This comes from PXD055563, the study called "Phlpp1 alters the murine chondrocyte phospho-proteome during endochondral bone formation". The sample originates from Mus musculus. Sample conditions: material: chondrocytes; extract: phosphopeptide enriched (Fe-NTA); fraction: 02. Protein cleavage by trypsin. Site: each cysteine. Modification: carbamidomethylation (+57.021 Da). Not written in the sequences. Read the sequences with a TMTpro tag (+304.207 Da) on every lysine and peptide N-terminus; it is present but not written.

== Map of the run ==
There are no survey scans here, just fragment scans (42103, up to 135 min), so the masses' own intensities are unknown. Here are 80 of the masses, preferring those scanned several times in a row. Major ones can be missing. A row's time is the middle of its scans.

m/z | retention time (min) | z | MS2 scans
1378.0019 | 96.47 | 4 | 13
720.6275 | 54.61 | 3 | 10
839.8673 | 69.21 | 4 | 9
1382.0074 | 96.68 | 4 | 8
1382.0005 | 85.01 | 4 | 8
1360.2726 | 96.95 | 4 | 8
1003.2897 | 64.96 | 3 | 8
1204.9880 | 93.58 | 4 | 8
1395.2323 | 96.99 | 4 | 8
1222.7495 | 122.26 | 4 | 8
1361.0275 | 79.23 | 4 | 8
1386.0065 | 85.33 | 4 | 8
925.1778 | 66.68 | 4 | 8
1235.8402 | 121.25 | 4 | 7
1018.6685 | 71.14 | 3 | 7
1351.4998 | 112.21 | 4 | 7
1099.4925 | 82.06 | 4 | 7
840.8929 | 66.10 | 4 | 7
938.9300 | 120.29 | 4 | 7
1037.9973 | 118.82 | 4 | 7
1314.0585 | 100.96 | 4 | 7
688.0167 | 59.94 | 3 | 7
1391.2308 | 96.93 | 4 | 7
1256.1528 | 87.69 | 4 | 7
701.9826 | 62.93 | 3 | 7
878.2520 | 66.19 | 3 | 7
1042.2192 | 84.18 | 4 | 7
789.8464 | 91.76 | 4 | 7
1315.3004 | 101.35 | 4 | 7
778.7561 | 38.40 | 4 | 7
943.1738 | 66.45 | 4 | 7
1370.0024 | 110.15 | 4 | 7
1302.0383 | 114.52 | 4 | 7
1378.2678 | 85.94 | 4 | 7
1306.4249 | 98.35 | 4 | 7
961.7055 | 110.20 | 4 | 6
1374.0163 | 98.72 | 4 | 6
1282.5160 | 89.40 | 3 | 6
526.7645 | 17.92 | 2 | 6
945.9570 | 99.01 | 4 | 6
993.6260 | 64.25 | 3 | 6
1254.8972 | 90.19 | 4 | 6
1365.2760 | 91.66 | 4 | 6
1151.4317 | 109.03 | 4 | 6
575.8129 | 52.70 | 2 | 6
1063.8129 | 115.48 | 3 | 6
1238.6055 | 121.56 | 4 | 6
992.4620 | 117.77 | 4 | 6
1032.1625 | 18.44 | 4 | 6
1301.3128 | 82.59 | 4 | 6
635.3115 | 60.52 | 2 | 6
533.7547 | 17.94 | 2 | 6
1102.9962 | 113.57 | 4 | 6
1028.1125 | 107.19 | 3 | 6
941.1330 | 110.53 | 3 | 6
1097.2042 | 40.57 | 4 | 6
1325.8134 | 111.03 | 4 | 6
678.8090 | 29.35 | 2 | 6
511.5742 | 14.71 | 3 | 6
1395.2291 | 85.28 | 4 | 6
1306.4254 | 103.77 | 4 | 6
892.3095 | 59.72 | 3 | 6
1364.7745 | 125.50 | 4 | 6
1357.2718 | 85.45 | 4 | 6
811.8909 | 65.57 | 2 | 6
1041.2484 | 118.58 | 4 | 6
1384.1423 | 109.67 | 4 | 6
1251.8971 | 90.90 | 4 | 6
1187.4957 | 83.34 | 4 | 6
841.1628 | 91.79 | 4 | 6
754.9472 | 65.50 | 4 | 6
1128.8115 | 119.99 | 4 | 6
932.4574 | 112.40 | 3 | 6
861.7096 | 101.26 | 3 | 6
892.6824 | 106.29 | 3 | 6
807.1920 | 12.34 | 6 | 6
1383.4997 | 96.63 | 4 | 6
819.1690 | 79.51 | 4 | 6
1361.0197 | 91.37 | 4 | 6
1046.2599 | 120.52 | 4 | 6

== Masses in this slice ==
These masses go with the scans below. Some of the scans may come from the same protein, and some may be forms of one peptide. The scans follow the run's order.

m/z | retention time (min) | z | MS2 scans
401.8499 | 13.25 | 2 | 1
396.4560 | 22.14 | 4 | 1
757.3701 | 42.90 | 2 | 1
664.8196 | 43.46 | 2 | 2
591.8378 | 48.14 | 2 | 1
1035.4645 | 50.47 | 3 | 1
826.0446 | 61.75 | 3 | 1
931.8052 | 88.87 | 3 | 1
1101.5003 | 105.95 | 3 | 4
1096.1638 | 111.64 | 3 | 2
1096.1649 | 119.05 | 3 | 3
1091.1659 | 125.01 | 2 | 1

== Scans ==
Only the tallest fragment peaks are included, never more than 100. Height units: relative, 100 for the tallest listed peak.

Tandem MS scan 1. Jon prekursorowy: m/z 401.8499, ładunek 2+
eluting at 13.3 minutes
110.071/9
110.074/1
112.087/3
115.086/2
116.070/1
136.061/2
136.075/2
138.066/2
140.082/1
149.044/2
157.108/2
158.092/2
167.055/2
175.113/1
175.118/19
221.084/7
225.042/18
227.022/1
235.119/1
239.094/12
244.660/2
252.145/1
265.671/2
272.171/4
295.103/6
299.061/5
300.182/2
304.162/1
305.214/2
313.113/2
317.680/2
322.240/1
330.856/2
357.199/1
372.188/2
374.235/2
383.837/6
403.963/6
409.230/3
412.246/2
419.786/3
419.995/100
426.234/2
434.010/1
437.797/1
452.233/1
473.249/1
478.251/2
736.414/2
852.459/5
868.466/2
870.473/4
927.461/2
Interpretation: unknown

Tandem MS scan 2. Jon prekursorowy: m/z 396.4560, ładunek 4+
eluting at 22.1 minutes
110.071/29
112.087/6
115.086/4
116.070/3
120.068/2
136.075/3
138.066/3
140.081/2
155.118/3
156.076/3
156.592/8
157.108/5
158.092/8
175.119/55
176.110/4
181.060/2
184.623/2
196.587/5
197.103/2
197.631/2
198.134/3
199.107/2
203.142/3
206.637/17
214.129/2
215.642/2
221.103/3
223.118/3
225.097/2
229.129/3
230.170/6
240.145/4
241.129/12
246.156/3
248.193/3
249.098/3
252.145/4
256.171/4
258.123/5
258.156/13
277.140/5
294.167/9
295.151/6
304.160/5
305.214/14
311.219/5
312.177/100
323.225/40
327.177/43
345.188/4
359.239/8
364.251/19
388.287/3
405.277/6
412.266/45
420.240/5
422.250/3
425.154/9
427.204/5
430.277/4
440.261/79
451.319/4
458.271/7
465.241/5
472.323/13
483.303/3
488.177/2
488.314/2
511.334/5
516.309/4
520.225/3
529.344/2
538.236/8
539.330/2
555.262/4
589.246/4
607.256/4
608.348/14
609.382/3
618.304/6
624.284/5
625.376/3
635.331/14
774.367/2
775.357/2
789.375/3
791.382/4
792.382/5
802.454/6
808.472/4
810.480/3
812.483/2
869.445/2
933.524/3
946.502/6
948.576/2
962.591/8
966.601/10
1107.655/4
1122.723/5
Interpretation: TRSLVS(ph)QDHR
Certainty: 0.85
Lower-ranked matches: TRS(ph)LVSQDHR, 0.05
Too few site-determining ions to place the modification firmly.
Source protein: Rho guanine nucleotide exchange factor 10 (Arhgef10, Q8C033)
Ion assignments (best match): 110.071 -> Imm-H; 112.087 -> Imm-R-NH3; 156.592 -> y(2)²⁺; 157.108 -> y(1)-H2O; 158.092 -> y(1)-NH3; 175.119 -> y(1); 294.167 -> y(2)-H2O; 295.151 -> y(2)-NH3; 305.214 -> tag ion; 312.177 -> y(2); 427.204 -> y(3); 538.236 -> y(4)-NH3; 555.262 -> y(4); 624.284 -> y(5)-H3PO4

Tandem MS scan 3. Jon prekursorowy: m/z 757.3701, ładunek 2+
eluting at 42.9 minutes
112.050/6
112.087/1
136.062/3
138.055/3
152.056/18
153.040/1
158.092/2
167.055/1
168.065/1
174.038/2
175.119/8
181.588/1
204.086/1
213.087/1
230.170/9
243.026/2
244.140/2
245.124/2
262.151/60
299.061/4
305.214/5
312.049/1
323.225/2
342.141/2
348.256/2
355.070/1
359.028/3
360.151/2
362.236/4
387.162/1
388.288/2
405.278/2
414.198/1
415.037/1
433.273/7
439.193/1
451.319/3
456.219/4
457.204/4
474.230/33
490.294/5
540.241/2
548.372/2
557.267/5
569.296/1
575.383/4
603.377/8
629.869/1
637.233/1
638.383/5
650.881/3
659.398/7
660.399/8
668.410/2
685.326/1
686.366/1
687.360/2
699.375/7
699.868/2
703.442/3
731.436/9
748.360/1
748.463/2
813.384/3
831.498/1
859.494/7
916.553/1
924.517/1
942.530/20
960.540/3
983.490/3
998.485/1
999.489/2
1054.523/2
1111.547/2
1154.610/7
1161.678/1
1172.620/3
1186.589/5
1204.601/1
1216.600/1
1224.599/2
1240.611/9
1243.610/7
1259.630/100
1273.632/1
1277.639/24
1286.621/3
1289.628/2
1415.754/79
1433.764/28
Interpretation: GAGLGAQT(ph)PDSR
Certainty: 0.99
Source protein: BRD4-interacting chromatin-remodeling complex-associated protein (Bicra, F8VPZ9)
Ion assignments: 112.087 -> Imm-R-NH3; 158.092 -> y(1)-NH3; 175.119 -> y(1); 244.140 -> y(2)-H2O; 245.124 -> y(2)-NH3; 262.151 -> y(2); 305.214 -> tag ion; 360.151 -> y(3)-NH3; 362.236 -> b(1); 405.278 -> a(2); 433.273 -> b(2); 456.219 -> y(4)-H2O; 457.204 -> y(4)-NH3; 474.230 -> y(4); 490.294 -> b(3); 557.267 -> y(5)-H3PO4; 575.383 -> a(4); 603.377 -> b(4); 637.233 -> y(5)-H2O; 660.399 -> b(5); 685.326 -> y(6)-H3PO4; 703.442 -> a(6); 731.436 -> b(6); 748.360 -> p-H2O²⁺; 813.384 -> y(8)-H3PO4; 831.498 -> a(7); 859.494 -> b(7); 942.530 -> b(8)-H3PO4; 983.490 -> y(10)-H3PO4; 1054.523 -> y(11)-H3PO4; 1154.610 -> b(10)-H3PO4

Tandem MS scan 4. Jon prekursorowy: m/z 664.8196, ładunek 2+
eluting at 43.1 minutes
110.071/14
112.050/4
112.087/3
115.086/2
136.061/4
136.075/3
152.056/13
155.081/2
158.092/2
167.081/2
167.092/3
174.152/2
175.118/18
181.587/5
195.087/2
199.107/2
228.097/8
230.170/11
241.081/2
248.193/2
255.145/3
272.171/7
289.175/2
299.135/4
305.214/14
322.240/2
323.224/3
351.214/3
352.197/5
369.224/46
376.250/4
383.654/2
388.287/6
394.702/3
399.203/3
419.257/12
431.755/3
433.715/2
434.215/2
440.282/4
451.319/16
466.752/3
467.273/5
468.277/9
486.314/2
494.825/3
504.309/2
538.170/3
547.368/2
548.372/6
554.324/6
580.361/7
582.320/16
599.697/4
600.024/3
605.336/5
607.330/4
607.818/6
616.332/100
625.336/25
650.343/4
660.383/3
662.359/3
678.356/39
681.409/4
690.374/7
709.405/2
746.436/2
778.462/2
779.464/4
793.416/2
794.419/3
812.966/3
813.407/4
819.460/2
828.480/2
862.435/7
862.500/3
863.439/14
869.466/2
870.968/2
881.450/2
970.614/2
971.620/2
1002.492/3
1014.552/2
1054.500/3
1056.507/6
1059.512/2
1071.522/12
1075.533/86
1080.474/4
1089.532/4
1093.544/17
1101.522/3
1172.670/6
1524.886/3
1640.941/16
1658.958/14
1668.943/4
Interpretation: NYPNS(ph)PPR
Certainty: 0.99
Source protein: N-acetyltransferase ESCO2 (Esco2, Q8CIB9)
Ion assignments: 112.087 -> Imm-R-NH3; 136.075 -> Imm-Y; 158.092 -> y(1)-NH3; 175.118 -> y(1); 255.145 -> y(2)-NH3; 272.171 -> y(2); 305.214 -> tag ion; 351.214 -> y(3)-H2O; 352.197 -> y(3)-NH3; 369.224 -> y(3); 419.257 -> b(1); 554.324 -> a(2); 582.320 -> b(2); 793.416 -> b(4); 862.435 -> b(5)-H3PO4

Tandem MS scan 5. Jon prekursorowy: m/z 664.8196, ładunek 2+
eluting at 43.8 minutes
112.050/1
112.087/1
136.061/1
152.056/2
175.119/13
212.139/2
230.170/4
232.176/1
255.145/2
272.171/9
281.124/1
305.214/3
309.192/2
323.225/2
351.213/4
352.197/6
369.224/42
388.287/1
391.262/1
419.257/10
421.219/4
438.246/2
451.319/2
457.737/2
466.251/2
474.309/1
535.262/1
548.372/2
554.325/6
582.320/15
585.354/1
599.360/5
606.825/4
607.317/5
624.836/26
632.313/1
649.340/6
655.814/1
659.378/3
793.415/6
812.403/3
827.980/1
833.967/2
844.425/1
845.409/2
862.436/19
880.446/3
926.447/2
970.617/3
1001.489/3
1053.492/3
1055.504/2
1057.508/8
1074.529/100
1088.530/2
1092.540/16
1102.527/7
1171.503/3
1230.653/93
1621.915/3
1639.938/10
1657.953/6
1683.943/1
Same precursor as scan 4. The peaks in common include that scan's b(1), b(2), b(4), y(1), y(2) and y(3).
Interpretation: NYPNS(ph)PPR
Certainty: 0.99
Source protein: N-acetyltransferase ESCO2 (Esco2, Q8CIB9)
Ion assignments: 112.087 -> Imm-R-NH3; 175.119 -> y(1); 255.145 -> y(2)-NH3; 272.171 -> y(2); 305.214 -> tag ion; 351.213 -> y(3)-H2O; 352.197 -> y(3)-NH3; 369.224 -> y(3); 391.262 -> a(1); 419.257 -> b(1); 438.246 -> y(4)-H3PO4; 554.325 -> a(2); 582.320 -> b(2); 649.340 -> y(6)-H3PO4; 655.814 -> p-H2O²⁺; 793.415 -> b(4); 812.403 -> y(7)-H3PO4; 862.436 -> b(5)-H3PO4

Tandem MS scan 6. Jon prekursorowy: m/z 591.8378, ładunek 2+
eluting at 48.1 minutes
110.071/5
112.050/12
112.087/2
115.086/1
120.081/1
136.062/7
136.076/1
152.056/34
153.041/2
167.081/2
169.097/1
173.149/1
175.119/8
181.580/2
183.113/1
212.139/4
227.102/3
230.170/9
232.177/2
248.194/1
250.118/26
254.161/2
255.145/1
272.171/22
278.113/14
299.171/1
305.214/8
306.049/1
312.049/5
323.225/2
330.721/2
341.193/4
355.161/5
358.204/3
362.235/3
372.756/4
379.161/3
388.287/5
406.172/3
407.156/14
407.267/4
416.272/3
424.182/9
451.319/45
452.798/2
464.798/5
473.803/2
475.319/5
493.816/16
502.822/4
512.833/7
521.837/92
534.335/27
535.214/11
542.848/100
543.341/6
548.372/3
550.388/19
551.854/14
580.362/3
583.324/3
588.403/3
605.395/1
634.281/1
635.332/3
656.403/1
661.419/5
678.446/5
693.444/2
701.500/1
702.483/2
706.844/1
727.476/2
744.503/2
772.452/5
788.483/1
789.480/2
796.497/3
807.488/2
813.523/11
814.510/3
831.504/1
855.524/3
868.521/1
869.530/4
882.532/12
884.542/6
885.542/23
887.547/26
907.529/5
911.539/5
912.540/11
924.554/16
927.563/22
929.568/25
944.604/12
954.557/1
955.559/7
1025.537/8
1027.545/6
Interpretation: GLIRS(ph)PR
Certainty: 0.80
Lower-ranked matches: another sequence or form, 0.20
Source protein: Splicing factor U2AF 65 kDa subunit (U2af2, P26369), if the peptide is right
Ion assignments: 112.087 -> Imm-R-NH3; 175.119 -> y(1); 254.161 -> y(2)-H2O; 255.145 -> y(2)-NH3; 272.171 -> y(2); 305.214 -> tag ion; 341.193 -> y(3)-H3PO4; 362.235 -> b(1); 372.756 -> b(4)²⁺; 407.267 -> b(5)-H3PO4²⁺; 475.319 -> b(2); 542.848 -> p-H3PO4²⁺; 583.324 -> p-NH3²⁺; 588.403 -> b(3); 727.476 -> b(4)-NH3; 744.503 -> b(4); 813.523 -> b(5)-H3PO4

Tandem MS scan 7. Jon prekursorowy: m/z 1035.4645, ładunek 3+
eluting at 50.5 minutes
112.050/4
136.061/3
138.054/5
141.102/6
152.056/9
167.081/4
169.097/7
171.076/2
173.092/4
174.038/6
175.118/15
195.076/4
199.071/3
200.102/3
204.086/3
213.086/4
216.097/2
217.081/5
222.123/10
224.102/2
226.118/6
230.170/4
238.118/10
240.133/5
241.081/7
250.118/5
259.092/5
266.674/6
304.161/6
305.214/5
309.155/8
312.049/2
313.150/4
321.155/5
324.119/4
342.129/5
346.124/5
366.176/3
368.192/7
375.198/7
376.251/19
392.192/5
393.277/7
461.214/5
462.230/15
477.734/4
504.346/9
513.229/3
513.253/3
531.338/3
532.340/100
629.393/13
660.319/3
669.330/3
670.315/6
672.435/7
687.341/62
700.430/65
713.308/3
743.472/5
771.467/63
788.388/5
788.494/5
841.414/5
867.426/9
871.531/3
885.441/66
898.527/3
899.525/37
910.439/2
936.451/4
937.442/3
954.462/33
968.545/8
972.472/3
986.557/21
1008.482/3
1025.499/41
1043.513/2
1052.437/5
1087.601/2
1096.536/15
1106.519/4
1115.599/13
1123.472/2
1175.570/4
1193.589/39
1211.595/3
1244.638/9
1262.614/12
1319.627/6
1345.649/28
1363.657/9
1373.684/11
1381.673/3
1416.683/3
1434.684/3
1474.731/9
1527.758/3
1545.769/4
Interpretation: no peptide assigned

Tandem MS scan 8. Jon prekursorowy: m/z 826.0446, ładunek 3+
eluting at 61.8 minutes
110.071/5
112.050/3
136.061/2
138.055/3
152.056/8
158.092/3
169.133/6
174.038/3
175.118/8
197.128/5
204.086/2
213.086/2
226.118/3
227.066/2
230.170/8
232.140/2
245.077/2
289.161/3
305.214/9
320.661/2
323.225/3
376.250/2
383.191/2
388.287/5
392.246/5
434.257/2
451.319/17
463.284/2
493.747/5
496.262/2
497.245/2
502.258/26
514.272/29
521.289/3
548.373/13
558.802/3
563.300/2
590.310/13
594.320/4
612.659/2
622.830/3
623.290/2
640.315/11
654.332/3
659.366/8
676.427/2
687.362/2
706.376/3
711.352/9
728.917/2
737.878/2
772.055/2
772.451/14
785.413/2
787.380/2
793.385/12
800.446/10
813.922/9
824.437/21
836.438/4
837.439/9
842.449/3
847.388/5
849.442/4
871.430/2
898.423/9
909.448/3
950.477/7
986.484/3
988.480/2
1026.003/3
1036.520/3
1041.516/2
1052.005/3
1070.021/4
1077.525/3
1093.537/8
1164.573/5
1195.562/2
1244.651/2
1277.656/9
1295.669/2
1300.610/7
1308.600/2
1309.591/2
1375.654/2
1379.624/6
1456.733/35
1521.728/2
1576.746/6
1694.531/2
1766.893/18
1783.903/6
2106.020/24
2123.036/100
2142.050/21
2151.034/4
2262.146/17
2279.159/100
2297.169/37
Interpretation: SAAS(ph)REDLAGPDIGAS(ph)PQGGR
Certainty: 0.98
Source protein: Ras-specific guanine nucleotide-releasing factor RalGPS2 (Ralgps2, Q9ERD6)
Ion assignments: 158.092 -> y(1)-NH3; 175.118 -> y(1); 226.118 -> internal AGP; 232.140 -> y(2); 289.161 -> y(3); 305.214 -> tag ion; 383.191 -> internal GPDI; 392.246 -> b(1); 463.284 -> b(2); 497.245 -> y(5)-NH3; 502.258 -> b(7)-H3PO4²⁺; 514.272 -> y(5); 558.802 -> b(8)-H3PO4²⁺; 594.320 -> b(9)-H3PO4²⁺; 622.830 -> b(10)-H3PO4²⁺; 654.332 -> y(7)-H3PO4; 711.352 -> y(8)-H3PO4; 785.413 -> b(13)-H3PO4²⁺; 793.385 -> p-H3PO4³⁺; 813.922 -> b(14)-H3PO4²⁺; 824.437 -> y(9)-H3PO4; 849.442 -> b(15)-H3PO4²⁺; 898.423 -> b(15)²⁺; 1036.520 -> y(11)-H3PO4; 1093.537 -> y(12)-H3PO4; 1164.573 -> y(13)-H3PO4; 1244.651 -> b(10)-H3PO4; 1277.656 -> y(14)-H3PO4; 1456.733 -> b(12)-H3PO4; 1521.728 -> y(16)-H3PO4

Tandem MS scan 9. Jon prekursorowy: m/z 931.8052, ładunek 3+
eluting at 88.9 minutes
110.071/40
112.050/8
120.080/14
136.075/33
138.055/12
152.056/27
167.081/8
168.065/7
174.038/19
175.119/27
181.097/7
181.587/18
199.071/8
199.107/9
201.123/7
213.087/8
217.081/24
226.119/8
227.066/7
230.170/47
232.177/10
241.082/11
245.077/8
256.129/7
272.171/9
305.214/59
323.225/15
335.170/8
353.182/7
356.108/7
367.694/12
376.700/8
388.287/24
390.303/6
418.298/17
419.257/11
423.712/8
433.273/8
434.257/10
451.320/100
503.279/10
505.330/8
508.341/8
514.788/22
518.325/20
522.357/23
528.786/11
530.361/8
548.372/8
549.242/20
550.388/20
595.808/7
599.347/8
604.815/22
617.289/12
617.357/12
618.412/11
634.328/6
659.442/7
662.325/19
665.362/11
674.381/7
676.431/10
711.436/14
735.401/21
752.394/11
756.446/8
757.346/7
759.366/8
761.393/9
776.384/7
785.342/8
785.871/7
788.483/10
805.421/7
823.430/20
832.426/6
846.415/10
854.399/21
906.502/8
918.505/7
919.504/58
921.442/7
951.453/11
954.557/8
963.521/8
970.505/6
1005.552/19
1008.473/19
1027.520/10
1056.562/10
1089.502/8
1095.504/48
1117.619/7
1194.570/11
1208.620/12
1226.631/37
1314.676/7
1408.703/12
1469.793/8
Interpretation: LSLEGDHS(ph)TPPSAYGSVKPY
Certainty: 0.55
Lower-ranked matches: LSLEGDHST(ph)PPSAYGSVKPY, 0.30; another sequence or form, 0.15
Too few site-determining ions to place the modification firmly.
Source protein: Annexin A2 (Anxa2, P07356)
Ion assignments (best match): 110.071 -> Imm-H; 136.075 -> Imm-Y; 305.214 -> tag ion; 390.303 -> a(1); 418.298 -> b(1); 505.330 -> b(2); 528.786 -> b(7)²⁺; 618.412 -> b(3); 711.436 -> y(3); 735.401 -> y(11)²⁺; 919.504 -> b(6); 954.557 -> y(6); 1056.562 -> b(7); 1117.619 -> y(7); 1226.631 -> b(9)-H3PO4; 1469.793 -> y(11)

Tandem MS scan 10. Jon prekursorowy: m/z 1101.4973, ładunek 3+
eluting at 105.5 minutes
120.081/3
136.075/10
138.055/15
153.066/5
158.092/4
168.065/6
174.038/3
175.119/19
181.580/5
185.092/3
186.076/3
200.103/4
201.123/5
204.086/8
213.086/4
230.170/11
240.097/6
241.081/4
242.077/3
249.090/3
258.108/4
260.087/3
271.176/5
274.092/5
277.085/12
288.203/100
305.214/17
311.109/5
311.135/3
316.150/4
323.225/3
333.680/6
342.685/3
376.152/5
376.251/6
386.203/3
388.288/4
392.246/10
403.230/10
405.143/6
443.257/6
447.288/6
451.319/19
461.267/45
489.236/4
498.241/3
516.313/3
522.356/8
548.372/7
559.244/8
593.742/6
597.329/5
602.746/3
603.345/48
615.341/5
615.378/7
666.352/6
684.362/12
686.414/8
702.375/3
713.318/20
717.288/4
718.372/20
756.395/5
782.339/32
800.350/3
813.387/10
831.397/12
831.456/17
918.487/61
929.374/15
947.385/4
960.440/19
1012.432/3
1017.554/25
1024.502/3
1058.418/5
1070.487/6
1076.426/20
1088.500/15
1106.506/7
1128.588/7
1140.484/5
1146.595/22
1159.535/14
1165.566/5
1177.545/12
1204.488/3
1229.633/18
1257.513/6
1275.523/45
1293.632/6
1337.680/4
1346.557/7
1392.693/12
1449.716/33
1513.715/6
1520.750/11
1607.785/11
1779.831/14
Interpretation: SS(ph)PGSM(ox)EQAALGDSAGYM(ox)EVSLDSLDLR
Certainty: 0.99
Source protein: Histone-lysine N-methyltransferase EHMT1 (Ehmt1, Q5DW34)
Ion assignments: 136.075 -> Imm-Y; 158.092 -> y(1)-NH3; 175.119 -> y(1); 200.103 -> internal QA; 201.123 -> internal SL; 240.097 -> internal EQ-H2O; 242.077 -> internal GDS-H2O; 249.090 -> internal M(ox)E-CO; 258.108 -> internal EQ; 260.087 -> internal GDS; 271.176 -> y(2)-NH3; 277.085 -> internal M(ox)E; 288.203 -> y(2); 305.214 -> tag ion; 316.150 -> internal EVS; 376.152 -> internal M(ox)EV; 386.203 -> y(3)-NH3; 392.246 -> b(1); 403.230 -> y(3); 405.143 -> internal M(ox)EQ; 461.267 -> b(2)-H3PO4; 516.313 -> y(4); 559.244 -> b(2); 603.345 -> y(5); 615.341 -> b(4)-H3PO4; 702.375 -> b(5)-H3PO4; 713.318 -> b(4); 718.372 -> y(6); 782.339 -> b(5)-H2O; 800.350 -> b(5); 831.456 -> y(7); 918.487 -> y(8); 929.374 -> b(6)-H2O; 947.385 -> b(6); 1012.432 -> b(7)-CH4SO; 1017.554 -> y(9); 1058.418 -> b(7)-H2O; 1076.426 -> b(7); 1106.506 -> b(8)-H3PO4; 1128.588 -> y(10)-H2O; 1140.484 -> b(8)-CH4SO; 1146.595 -> y(10); 1177.545 -> b(9)-H3PO4; 1204.488 -> b(8); 1229.633 -> y(11)-CH4SO; 1257.513 -> b(9)-H2O; 1275.523 -> b(9); 1293.632 -> y(11); 1346.557 -> b(10); 1392.693 -> y(12)-CH4SO; 1449.716 -> y(13)-CH4SO; 1513.715 -> y(13); 1520.750 -> y(14)-CH4SO; 1607.785 -> y(15)-CH4SO; 1779.831 -> y(17)-CH4SO

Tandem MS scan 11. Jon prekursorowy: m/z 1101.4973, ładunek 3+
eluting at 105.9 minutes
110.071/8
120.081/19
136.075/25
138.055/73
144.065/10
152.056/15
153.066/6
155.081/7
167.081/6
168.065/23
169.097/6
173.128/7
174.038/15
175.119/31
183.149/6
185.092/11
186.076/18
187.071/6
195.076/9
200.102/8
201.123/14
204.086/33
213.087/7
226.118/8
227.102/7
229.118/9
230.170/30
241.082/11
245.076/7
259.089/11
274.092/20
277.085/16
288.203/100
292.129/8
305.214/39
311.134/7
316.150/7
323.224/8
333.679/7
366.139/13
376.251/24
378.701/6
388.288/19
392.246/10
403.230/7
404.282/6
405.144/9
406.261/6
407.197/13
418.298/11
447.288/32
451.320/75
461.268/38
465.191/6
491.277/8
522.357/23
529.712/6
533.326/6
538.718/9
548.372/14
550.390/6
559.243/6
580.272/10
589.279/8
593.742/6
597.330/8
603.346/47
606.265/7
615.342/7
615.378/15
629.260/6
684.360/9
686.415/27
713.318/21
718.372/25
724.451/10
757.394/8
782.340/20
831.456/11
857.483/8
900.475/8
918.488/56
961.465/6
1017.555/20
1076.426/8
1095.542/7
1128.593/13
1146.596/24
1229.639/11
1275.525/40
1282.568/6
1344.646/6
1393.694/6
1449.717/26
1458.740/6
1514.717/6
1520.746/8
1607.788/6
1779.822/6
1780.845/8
The same precursor as scan 10 and at about the same time. The peaks in common include that scan's y(2), y(3), y(5), y(6), y(7), y(8), y(9) and y(10).
Interpretation: SS(ph)PGSM(ox)EQAALGDSAGYM(ox)EVSLDSLDLR
Certainty: 0.98
Source protein: Histone-lysine N-methyltransferase EHMT1 (Ehmt1, Q5DW34)
Ion assignments: 136.075 -> Imm-Y; 175.119 -> y(1); 288.203 -> y(2); 292.129 -> internal AGY; 305.214 -> tag ion; 316.150 -> internal EVS; 392.246 -> b(1); 403.230 -> y(3); 405.144 -> internal M(ox)EQ; 461.268 -> b(2)-H3PO4; 559.243 -> b(2); 603.346 -> y(5); 615.342 -> b(4)-H3PO4; 713.318 -> b(4); 718.372 -> y(6); 782.340 -> b(5)-H2O; 831.456 -> y(7); 900.475 -> y(8)-H2O; 918.488 -> y(8); 1017.555 -> y(9); 1076.426 -> b(7); 1128.593 -> y(10)-H2O; 1146.596 -> y(10); 1229.639 -> y(11)-CH4SO; 1275.525 -> b(9); 1282.568 -> b(10)-CH4SO; 1449.717 -> y(13)-CH4SO; 1607.788 -> y(15)-CH4SO

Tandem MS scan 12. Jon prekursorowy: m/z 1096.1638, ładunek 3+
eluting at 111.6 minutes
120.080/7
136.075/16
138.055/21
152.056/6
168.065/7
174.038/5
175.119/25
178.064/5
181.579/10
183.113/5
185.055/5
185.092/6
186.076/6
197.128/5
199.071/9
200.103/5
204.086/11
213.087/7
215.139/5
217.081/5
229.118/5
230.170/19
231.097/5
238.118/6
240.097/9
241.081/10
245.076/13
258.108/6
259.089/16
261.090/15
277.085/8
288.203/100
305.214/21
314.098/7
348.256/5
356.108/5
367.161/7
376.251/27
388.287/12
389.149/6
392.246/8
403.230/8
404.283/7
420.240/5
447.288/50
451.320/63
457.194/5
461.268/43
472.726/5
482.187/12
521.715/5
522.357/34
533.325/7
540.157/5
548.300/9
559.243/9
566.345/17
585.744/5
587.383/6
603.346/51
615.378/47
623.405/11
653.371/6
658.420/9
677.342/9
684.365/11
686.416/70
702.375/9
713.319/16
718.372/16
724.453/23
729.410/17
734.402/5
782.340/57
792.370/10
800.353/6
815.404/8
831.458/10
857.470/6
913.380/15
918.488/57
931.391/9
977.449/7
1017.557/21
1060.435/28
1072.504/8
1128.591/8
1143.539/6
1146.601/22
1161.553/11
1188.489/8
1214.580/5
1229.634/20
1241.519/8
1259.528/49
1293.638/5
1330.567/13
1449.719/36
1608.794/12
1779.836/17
Against scan 10, this peptide measures about 16.00 Da lighter. Recurring here: that scan's y(3), y(5), y(6), y(7), y(8), y(9), y(10) and y(11). Shifted by that mass: that scan's b(6) to 931.391, b(7) to 1060.435, b(8) to 1188.489, b(9) to 1259.528, b(10) to 1330.567.
Interpretation: SS(ph)PGSMEQAALGDSAGYM(ox)EVSLDSLDLR
Certainty: 0.99
Source protein: Histone-lysine N-methyltransferase EHMT1 (Ehmt1, Q5DW34)
Ion assignments: 136.075 -> Imm-Y; 175.119 -> y(1); 200.103 -> internal QA; 229.118 -> internal EV; 240.097 -> internal EQ-H2O; 258.108 -> internal EQ; 261.090 -> internal ME; 277.085 -> internal M(ox)E; 288.203 -> y(2); 305.214 -> tag ion; 389.149 -> internal MEQ; 392.246 -> b(1); 403.230 -> y(3); 461.268 -> b(2)-H3PO4; 559.243 -> b(2); 603.346 -> y(5); 702.375 -> b(5)-H3PO4; 713.319 -> b(4); 718.372 -> y(6); 782.340 -> b(5)-H2O; 800.353 -> b(5); 831.458 -> y(7); 913.380 -> b(6)-H2O; 918.488 -> y(8); 931.391 -> b(6); 1017.557 -> y(9); 1060.435 -> b(7); 1128.591 -> y(10)-H2O; 1146.601 -> y(10); 1161.553 -> b(9)-H3PO4; 1188.489 -> b(8); 1229.634 -> y(11)-CH4SO; 1241.519 -> b(9)-H2O; 1259.528 -> b(9); 1293.638 -> y(11); 1330.567 -> b(10); 1449.719 -> y(13)-CH4SO; 1779.836 -> y(17)-CH4SO

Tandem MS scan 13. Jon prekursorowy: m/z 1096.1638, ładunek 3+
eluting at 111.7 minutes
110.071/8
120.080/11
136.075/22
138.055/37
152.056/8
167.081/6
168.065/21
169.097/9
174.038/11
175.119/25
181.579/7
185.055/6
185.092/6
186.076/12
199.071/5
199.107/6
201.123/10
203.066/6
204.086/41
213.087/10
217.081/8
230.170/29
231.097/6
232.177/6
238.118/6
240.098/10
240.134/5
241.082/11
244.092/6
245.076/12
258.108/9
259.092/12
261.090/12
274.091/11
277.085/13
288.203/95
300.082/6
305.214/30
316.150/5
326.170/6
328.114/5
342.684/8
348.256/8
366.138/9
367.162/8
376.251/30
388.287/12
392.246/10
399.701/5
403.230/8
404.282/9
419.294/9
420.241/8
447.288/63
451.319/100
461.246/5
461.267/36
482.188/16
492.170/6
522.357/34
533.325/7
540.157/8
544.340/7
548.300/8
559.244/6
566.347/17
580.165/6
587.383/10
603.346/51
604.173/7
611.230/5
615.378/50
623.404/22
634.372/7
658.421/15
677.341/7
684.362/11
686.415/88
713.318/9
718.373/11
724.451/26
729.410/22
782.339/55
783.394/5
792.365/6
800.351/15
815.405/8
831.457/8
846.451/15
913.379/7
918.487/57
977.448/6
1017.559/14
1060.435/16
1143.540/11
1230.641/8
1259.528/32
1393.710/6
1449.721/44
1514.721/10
Same precursor as scan 12 and at about the same time. Recurring here: that scan's y(1), y(2), y(3), y(5), y(6), y(7), y(8) and y(9).
Interpretation: SS(ph)PGSMEQAALGDSAGYM(ox)EVSLDSLDLR
Certainty: 0.98
Source protein: Histone-lysine N-methyltransferase EHMT1 (Ehmt1, Q5DW34)
Ion assignments: 136.075 -> Imm-Y; 175.119 -> y(1); 288.203 -> y(2); 305.214 -> tag ion; 316.150 -> internal EVS; 392.246 -> b(1); 403.230 -> y(3); 461.267 -> b(2)-H3PO4; 559.244 -> b(2); 603.346 -> y(5); 713.318 -> b(4); 718.373 -> y(6); 782.339 -> b(5)-H2O; 800.351 -> b(5); 831.457 -> y(7); 913.379 -> b(6)-H2O; 918.487 -> y(8); 1017.559 -> y(9); 1060.435 -> b(7); 1259.528 -> b(9); 1449.721 -> y(13)-CH4SO

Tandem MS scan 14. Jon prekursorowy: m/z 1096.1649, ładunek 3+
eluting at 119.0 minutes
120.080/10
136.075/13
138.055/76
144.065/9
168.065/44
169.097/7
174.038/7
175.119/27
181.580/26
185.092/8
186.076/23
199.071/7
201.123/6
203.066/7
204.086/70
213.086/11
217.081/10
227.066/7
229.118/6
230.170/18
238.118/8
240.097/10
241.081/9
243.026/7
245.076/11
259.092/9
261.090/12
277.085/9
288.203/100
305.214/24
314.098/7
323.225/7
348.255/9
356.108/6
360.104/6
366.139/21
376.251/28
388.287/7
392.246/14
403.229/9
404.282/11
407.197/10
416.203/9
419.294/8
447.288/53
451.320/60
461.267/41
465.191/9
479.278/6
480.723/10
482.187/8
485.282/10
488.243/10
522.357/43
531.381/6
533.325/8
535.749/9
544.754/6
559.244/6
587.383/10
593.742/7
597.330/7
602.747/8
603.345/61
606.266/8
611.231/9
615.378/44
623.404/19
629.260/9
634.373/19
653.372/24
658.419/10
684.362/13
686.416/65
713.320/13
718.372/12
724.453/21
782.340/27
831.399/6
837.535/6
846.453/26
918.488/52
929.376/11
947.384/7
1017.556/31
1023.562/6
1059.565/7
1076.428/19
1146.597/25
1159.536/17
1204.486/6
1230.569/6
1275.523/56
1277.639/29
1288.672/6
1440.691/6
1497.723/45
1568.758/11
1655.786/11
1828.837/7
The same precursor as scan 12, but 7 min later. A modification may sit on another residue here, which would move the fragments between the two sites. The peaks in common include scan 12's y(1), y(2), y(3), y(5), y(6), y(8), y(9) and y(10).
Interpretation: SS(ph)PGSM(ox)EQAALGDSAGYMEVSLDSLDLR
Certainty: 0.99
Source protein: Histone-lysine N-methyltransferase EHMT1 (Ehmt1, Q5DW34)
Ion assignments: 136.075 -> Imm-Y; 175.119 -> y(1); 288.203 -> y(2); 305.214 -> tag ion; 392.246 -> b(1); 403.229 -> y(3); 461.267 -> b(2)-H3PO4; 559.244 -> b(2); 603.345 -> y(5); 713.320 -> b(4); 718.372 -> y(6); 782.340 -> b(5)-H2O; 918.488 -> y(8); 929.376 -> b(6)-H2O; 947.384 -> b(6); 1017.556 -> y(9); 1076.428 -> b(7); 1146.597 -> y(10); 1204.486 -> b(8); 1275.523 -> b(9); 1277.639 -> y(11); 1440.691 -> y(12); 1497.723 -> y(13); 1568.758 -> y(14); 1655.786 -> y(15)

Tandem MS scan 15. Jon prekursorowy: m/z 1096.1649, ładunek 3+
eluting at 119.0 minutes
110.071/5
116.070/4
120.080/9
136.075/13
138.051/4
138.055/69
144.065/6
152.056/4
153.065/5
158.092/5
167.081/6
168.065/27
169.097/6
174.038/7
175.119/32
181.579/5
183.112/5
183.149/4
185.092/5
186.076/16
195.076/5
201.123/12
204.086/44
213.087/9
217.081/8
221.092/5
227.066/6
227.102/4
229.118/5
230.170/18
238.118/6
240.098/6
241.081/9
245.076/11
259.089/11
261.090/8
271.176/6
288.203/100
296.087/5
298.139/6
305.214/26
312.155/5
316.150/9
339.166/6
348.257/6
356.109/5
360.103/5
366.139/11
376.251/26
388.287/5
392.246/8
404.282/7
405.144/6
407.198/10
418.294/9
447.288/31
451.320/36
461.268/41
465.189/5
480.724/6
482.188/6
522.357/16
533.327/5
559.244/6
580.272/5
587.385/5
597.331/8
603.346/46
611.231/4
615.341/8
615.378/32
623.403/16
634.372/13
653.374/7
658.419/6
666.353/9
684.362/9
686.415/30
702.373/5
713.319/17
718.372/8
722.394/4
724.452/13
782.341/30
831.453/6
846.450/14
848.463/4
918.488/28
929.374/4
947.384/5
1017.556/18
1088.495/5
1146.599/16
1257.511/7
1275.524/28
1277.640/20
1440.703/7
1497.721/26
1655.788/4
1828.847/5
Same precursor as scan 14 and at about the same time. Recurring here: scan 14's y(6), y(8), y(9), y(10), y(11), y(12), y(13) and y(15).
Interpretation: SS(ph)PGSM(ox)EQAALGDSAGYMEVSLDSLDLR
Certainty: 0.98
Source protein: Histone-lysine N-methyltransferase EHMT1 (Ehmt1, Q5DW34)
Ion assignments: 136.075 -> Imm-Y; 158.092 -> y(1)-NH3; 175.119 -> y(1); 271.176 -> y(2)-NH3; 288.203 -> y(2); 298.139 -> internal EVS-H2O; 305.214 -> tag ion; 316.150 -> internal EVS; 392.246 -> b(1); 405.144 -> internal M(ox)EQ; 461.268 -> b(2)-H3PO4; 559.244 -> b(2); 603.346 -> y(5); 615.341 -> b(4)-H3PO4; 702.373 -> b(5)-H3PO4; 713.319 -> b(4); 718.372 -> y(6); 782.341 -> b(5)-H2O; 831.453 -> y(7); 918.488 -> y(8); 929.374 -> b(6)-H2O; 947.384 -> b(6); 1017.556 -> y(9); 1146.599 -> y(10); 1257.511 -> b(9)-H2O; 1275.524 -> b(9); 1277.640 -> y(11); 1440.703 -> y(12); 1497.721 -> y(13); 1655.788 -> y(15)

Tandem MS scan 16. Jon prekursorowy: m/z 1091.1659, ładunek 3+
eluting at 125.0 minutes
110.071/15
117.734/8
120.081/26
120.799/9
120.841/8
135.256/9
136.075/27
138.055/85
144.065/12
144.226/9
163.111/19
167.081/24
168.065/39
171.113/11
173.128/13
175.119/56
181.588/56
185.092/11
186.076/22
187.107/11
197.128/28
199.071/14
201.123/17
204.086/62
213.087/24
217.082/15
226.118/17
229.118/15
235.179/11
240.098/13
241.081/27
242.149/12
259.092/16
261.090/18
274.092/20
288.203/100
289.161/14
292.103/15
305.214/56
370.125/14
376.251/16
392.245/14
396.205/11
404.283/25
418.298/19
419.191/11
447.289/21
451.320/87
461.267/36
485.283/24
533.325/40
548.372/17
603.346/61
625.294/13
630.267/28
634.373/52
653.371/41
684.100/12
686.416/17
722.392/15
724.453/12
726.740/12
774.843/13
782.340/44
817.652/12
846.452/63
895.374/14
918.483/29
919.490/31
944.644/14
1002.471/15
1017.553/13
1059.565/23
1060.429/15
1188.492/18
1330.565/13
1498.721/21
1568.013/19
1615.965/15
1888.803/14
Interpretation: SS(ph)PGSMEQAALGDSAGYMEVSLDSLDLR via the M+1 peak
Certainty: 0.90
Source protein: Histone-lysine N-methyltransferase EHMT1 (Ehmt1, Q5DW34)
Ion assignments: 136.075 -> Imm-Y; 175.119 -> y(1); 242.149 -> internal ALG; 288.203 -> y(2); 305.214 -> tag ion; 392.245 -> b(1); 461.267 -> b(2)-H3PO4; 603.346 -> y(5); 782.340 -> b(5)-H2O; 918.483 -> y(8); 919.490 -> y(8) iso1; 1017.553 -> y(9); 1060.429 -> b(7); 1188.492 -> b(8); 1330.565 -> b(10)

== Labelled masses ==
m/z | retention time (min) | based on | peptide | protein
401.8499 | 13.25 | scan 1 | unknown | -
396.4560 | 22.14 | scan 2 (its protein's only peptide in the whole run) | TRSLVS(ph)QDHR (site uncertain) | Arhgef10 (rests on one peptide)
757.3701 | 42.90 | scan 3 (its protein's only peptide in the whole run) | GAGLGAQT(ph)PDSR | Bicra (rests on one peptide)
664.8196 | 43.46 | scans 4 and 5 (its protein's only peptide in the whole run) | NYPNS(ph)PPR | Esco2 (rests on one peptide)
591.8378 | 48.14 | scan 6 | GLIRS(ph)PR (uncertain) | U2af2, if the peptide is right
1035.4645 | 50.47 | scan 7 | unknown | -
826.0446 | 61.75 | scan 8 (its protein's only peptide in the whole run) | SAAS(ph)REDLAGPDIGAS(ph)PQGGR | Ralgps2 (rests on one peptide)
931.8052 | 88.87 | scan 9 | LSLEGDHS(ph)TPPSAYGSVKPY (site uncertain) | Anxa2
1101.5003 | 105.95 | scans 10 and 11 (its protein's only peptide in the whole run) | SS(ph)PGSM(ox)EQAALGDSAGYM(ox)EVSLDSLDLR | Ehmt1 (rests on one peptide)
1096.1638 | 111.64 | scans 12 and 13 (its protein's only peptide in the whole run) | SS(ph)PGSMEQAALGDSAGYM(ox)EVSLDSLDLR | Ehmt1 (rests on one peptide)
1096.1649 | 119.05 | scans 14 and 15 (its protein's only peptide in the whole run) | SS(ph)PGSM(ox)EQAALGDSAGYMEVSLDSLDLR | Ehmt1 (rests on one peptide)
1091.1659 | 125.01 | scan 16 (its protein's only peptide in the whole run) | SS(ph)PGSMEQAALGDSAGYMEVSLDSLDLR via the M+1 peak | Ehmt1 (rests on one peptide)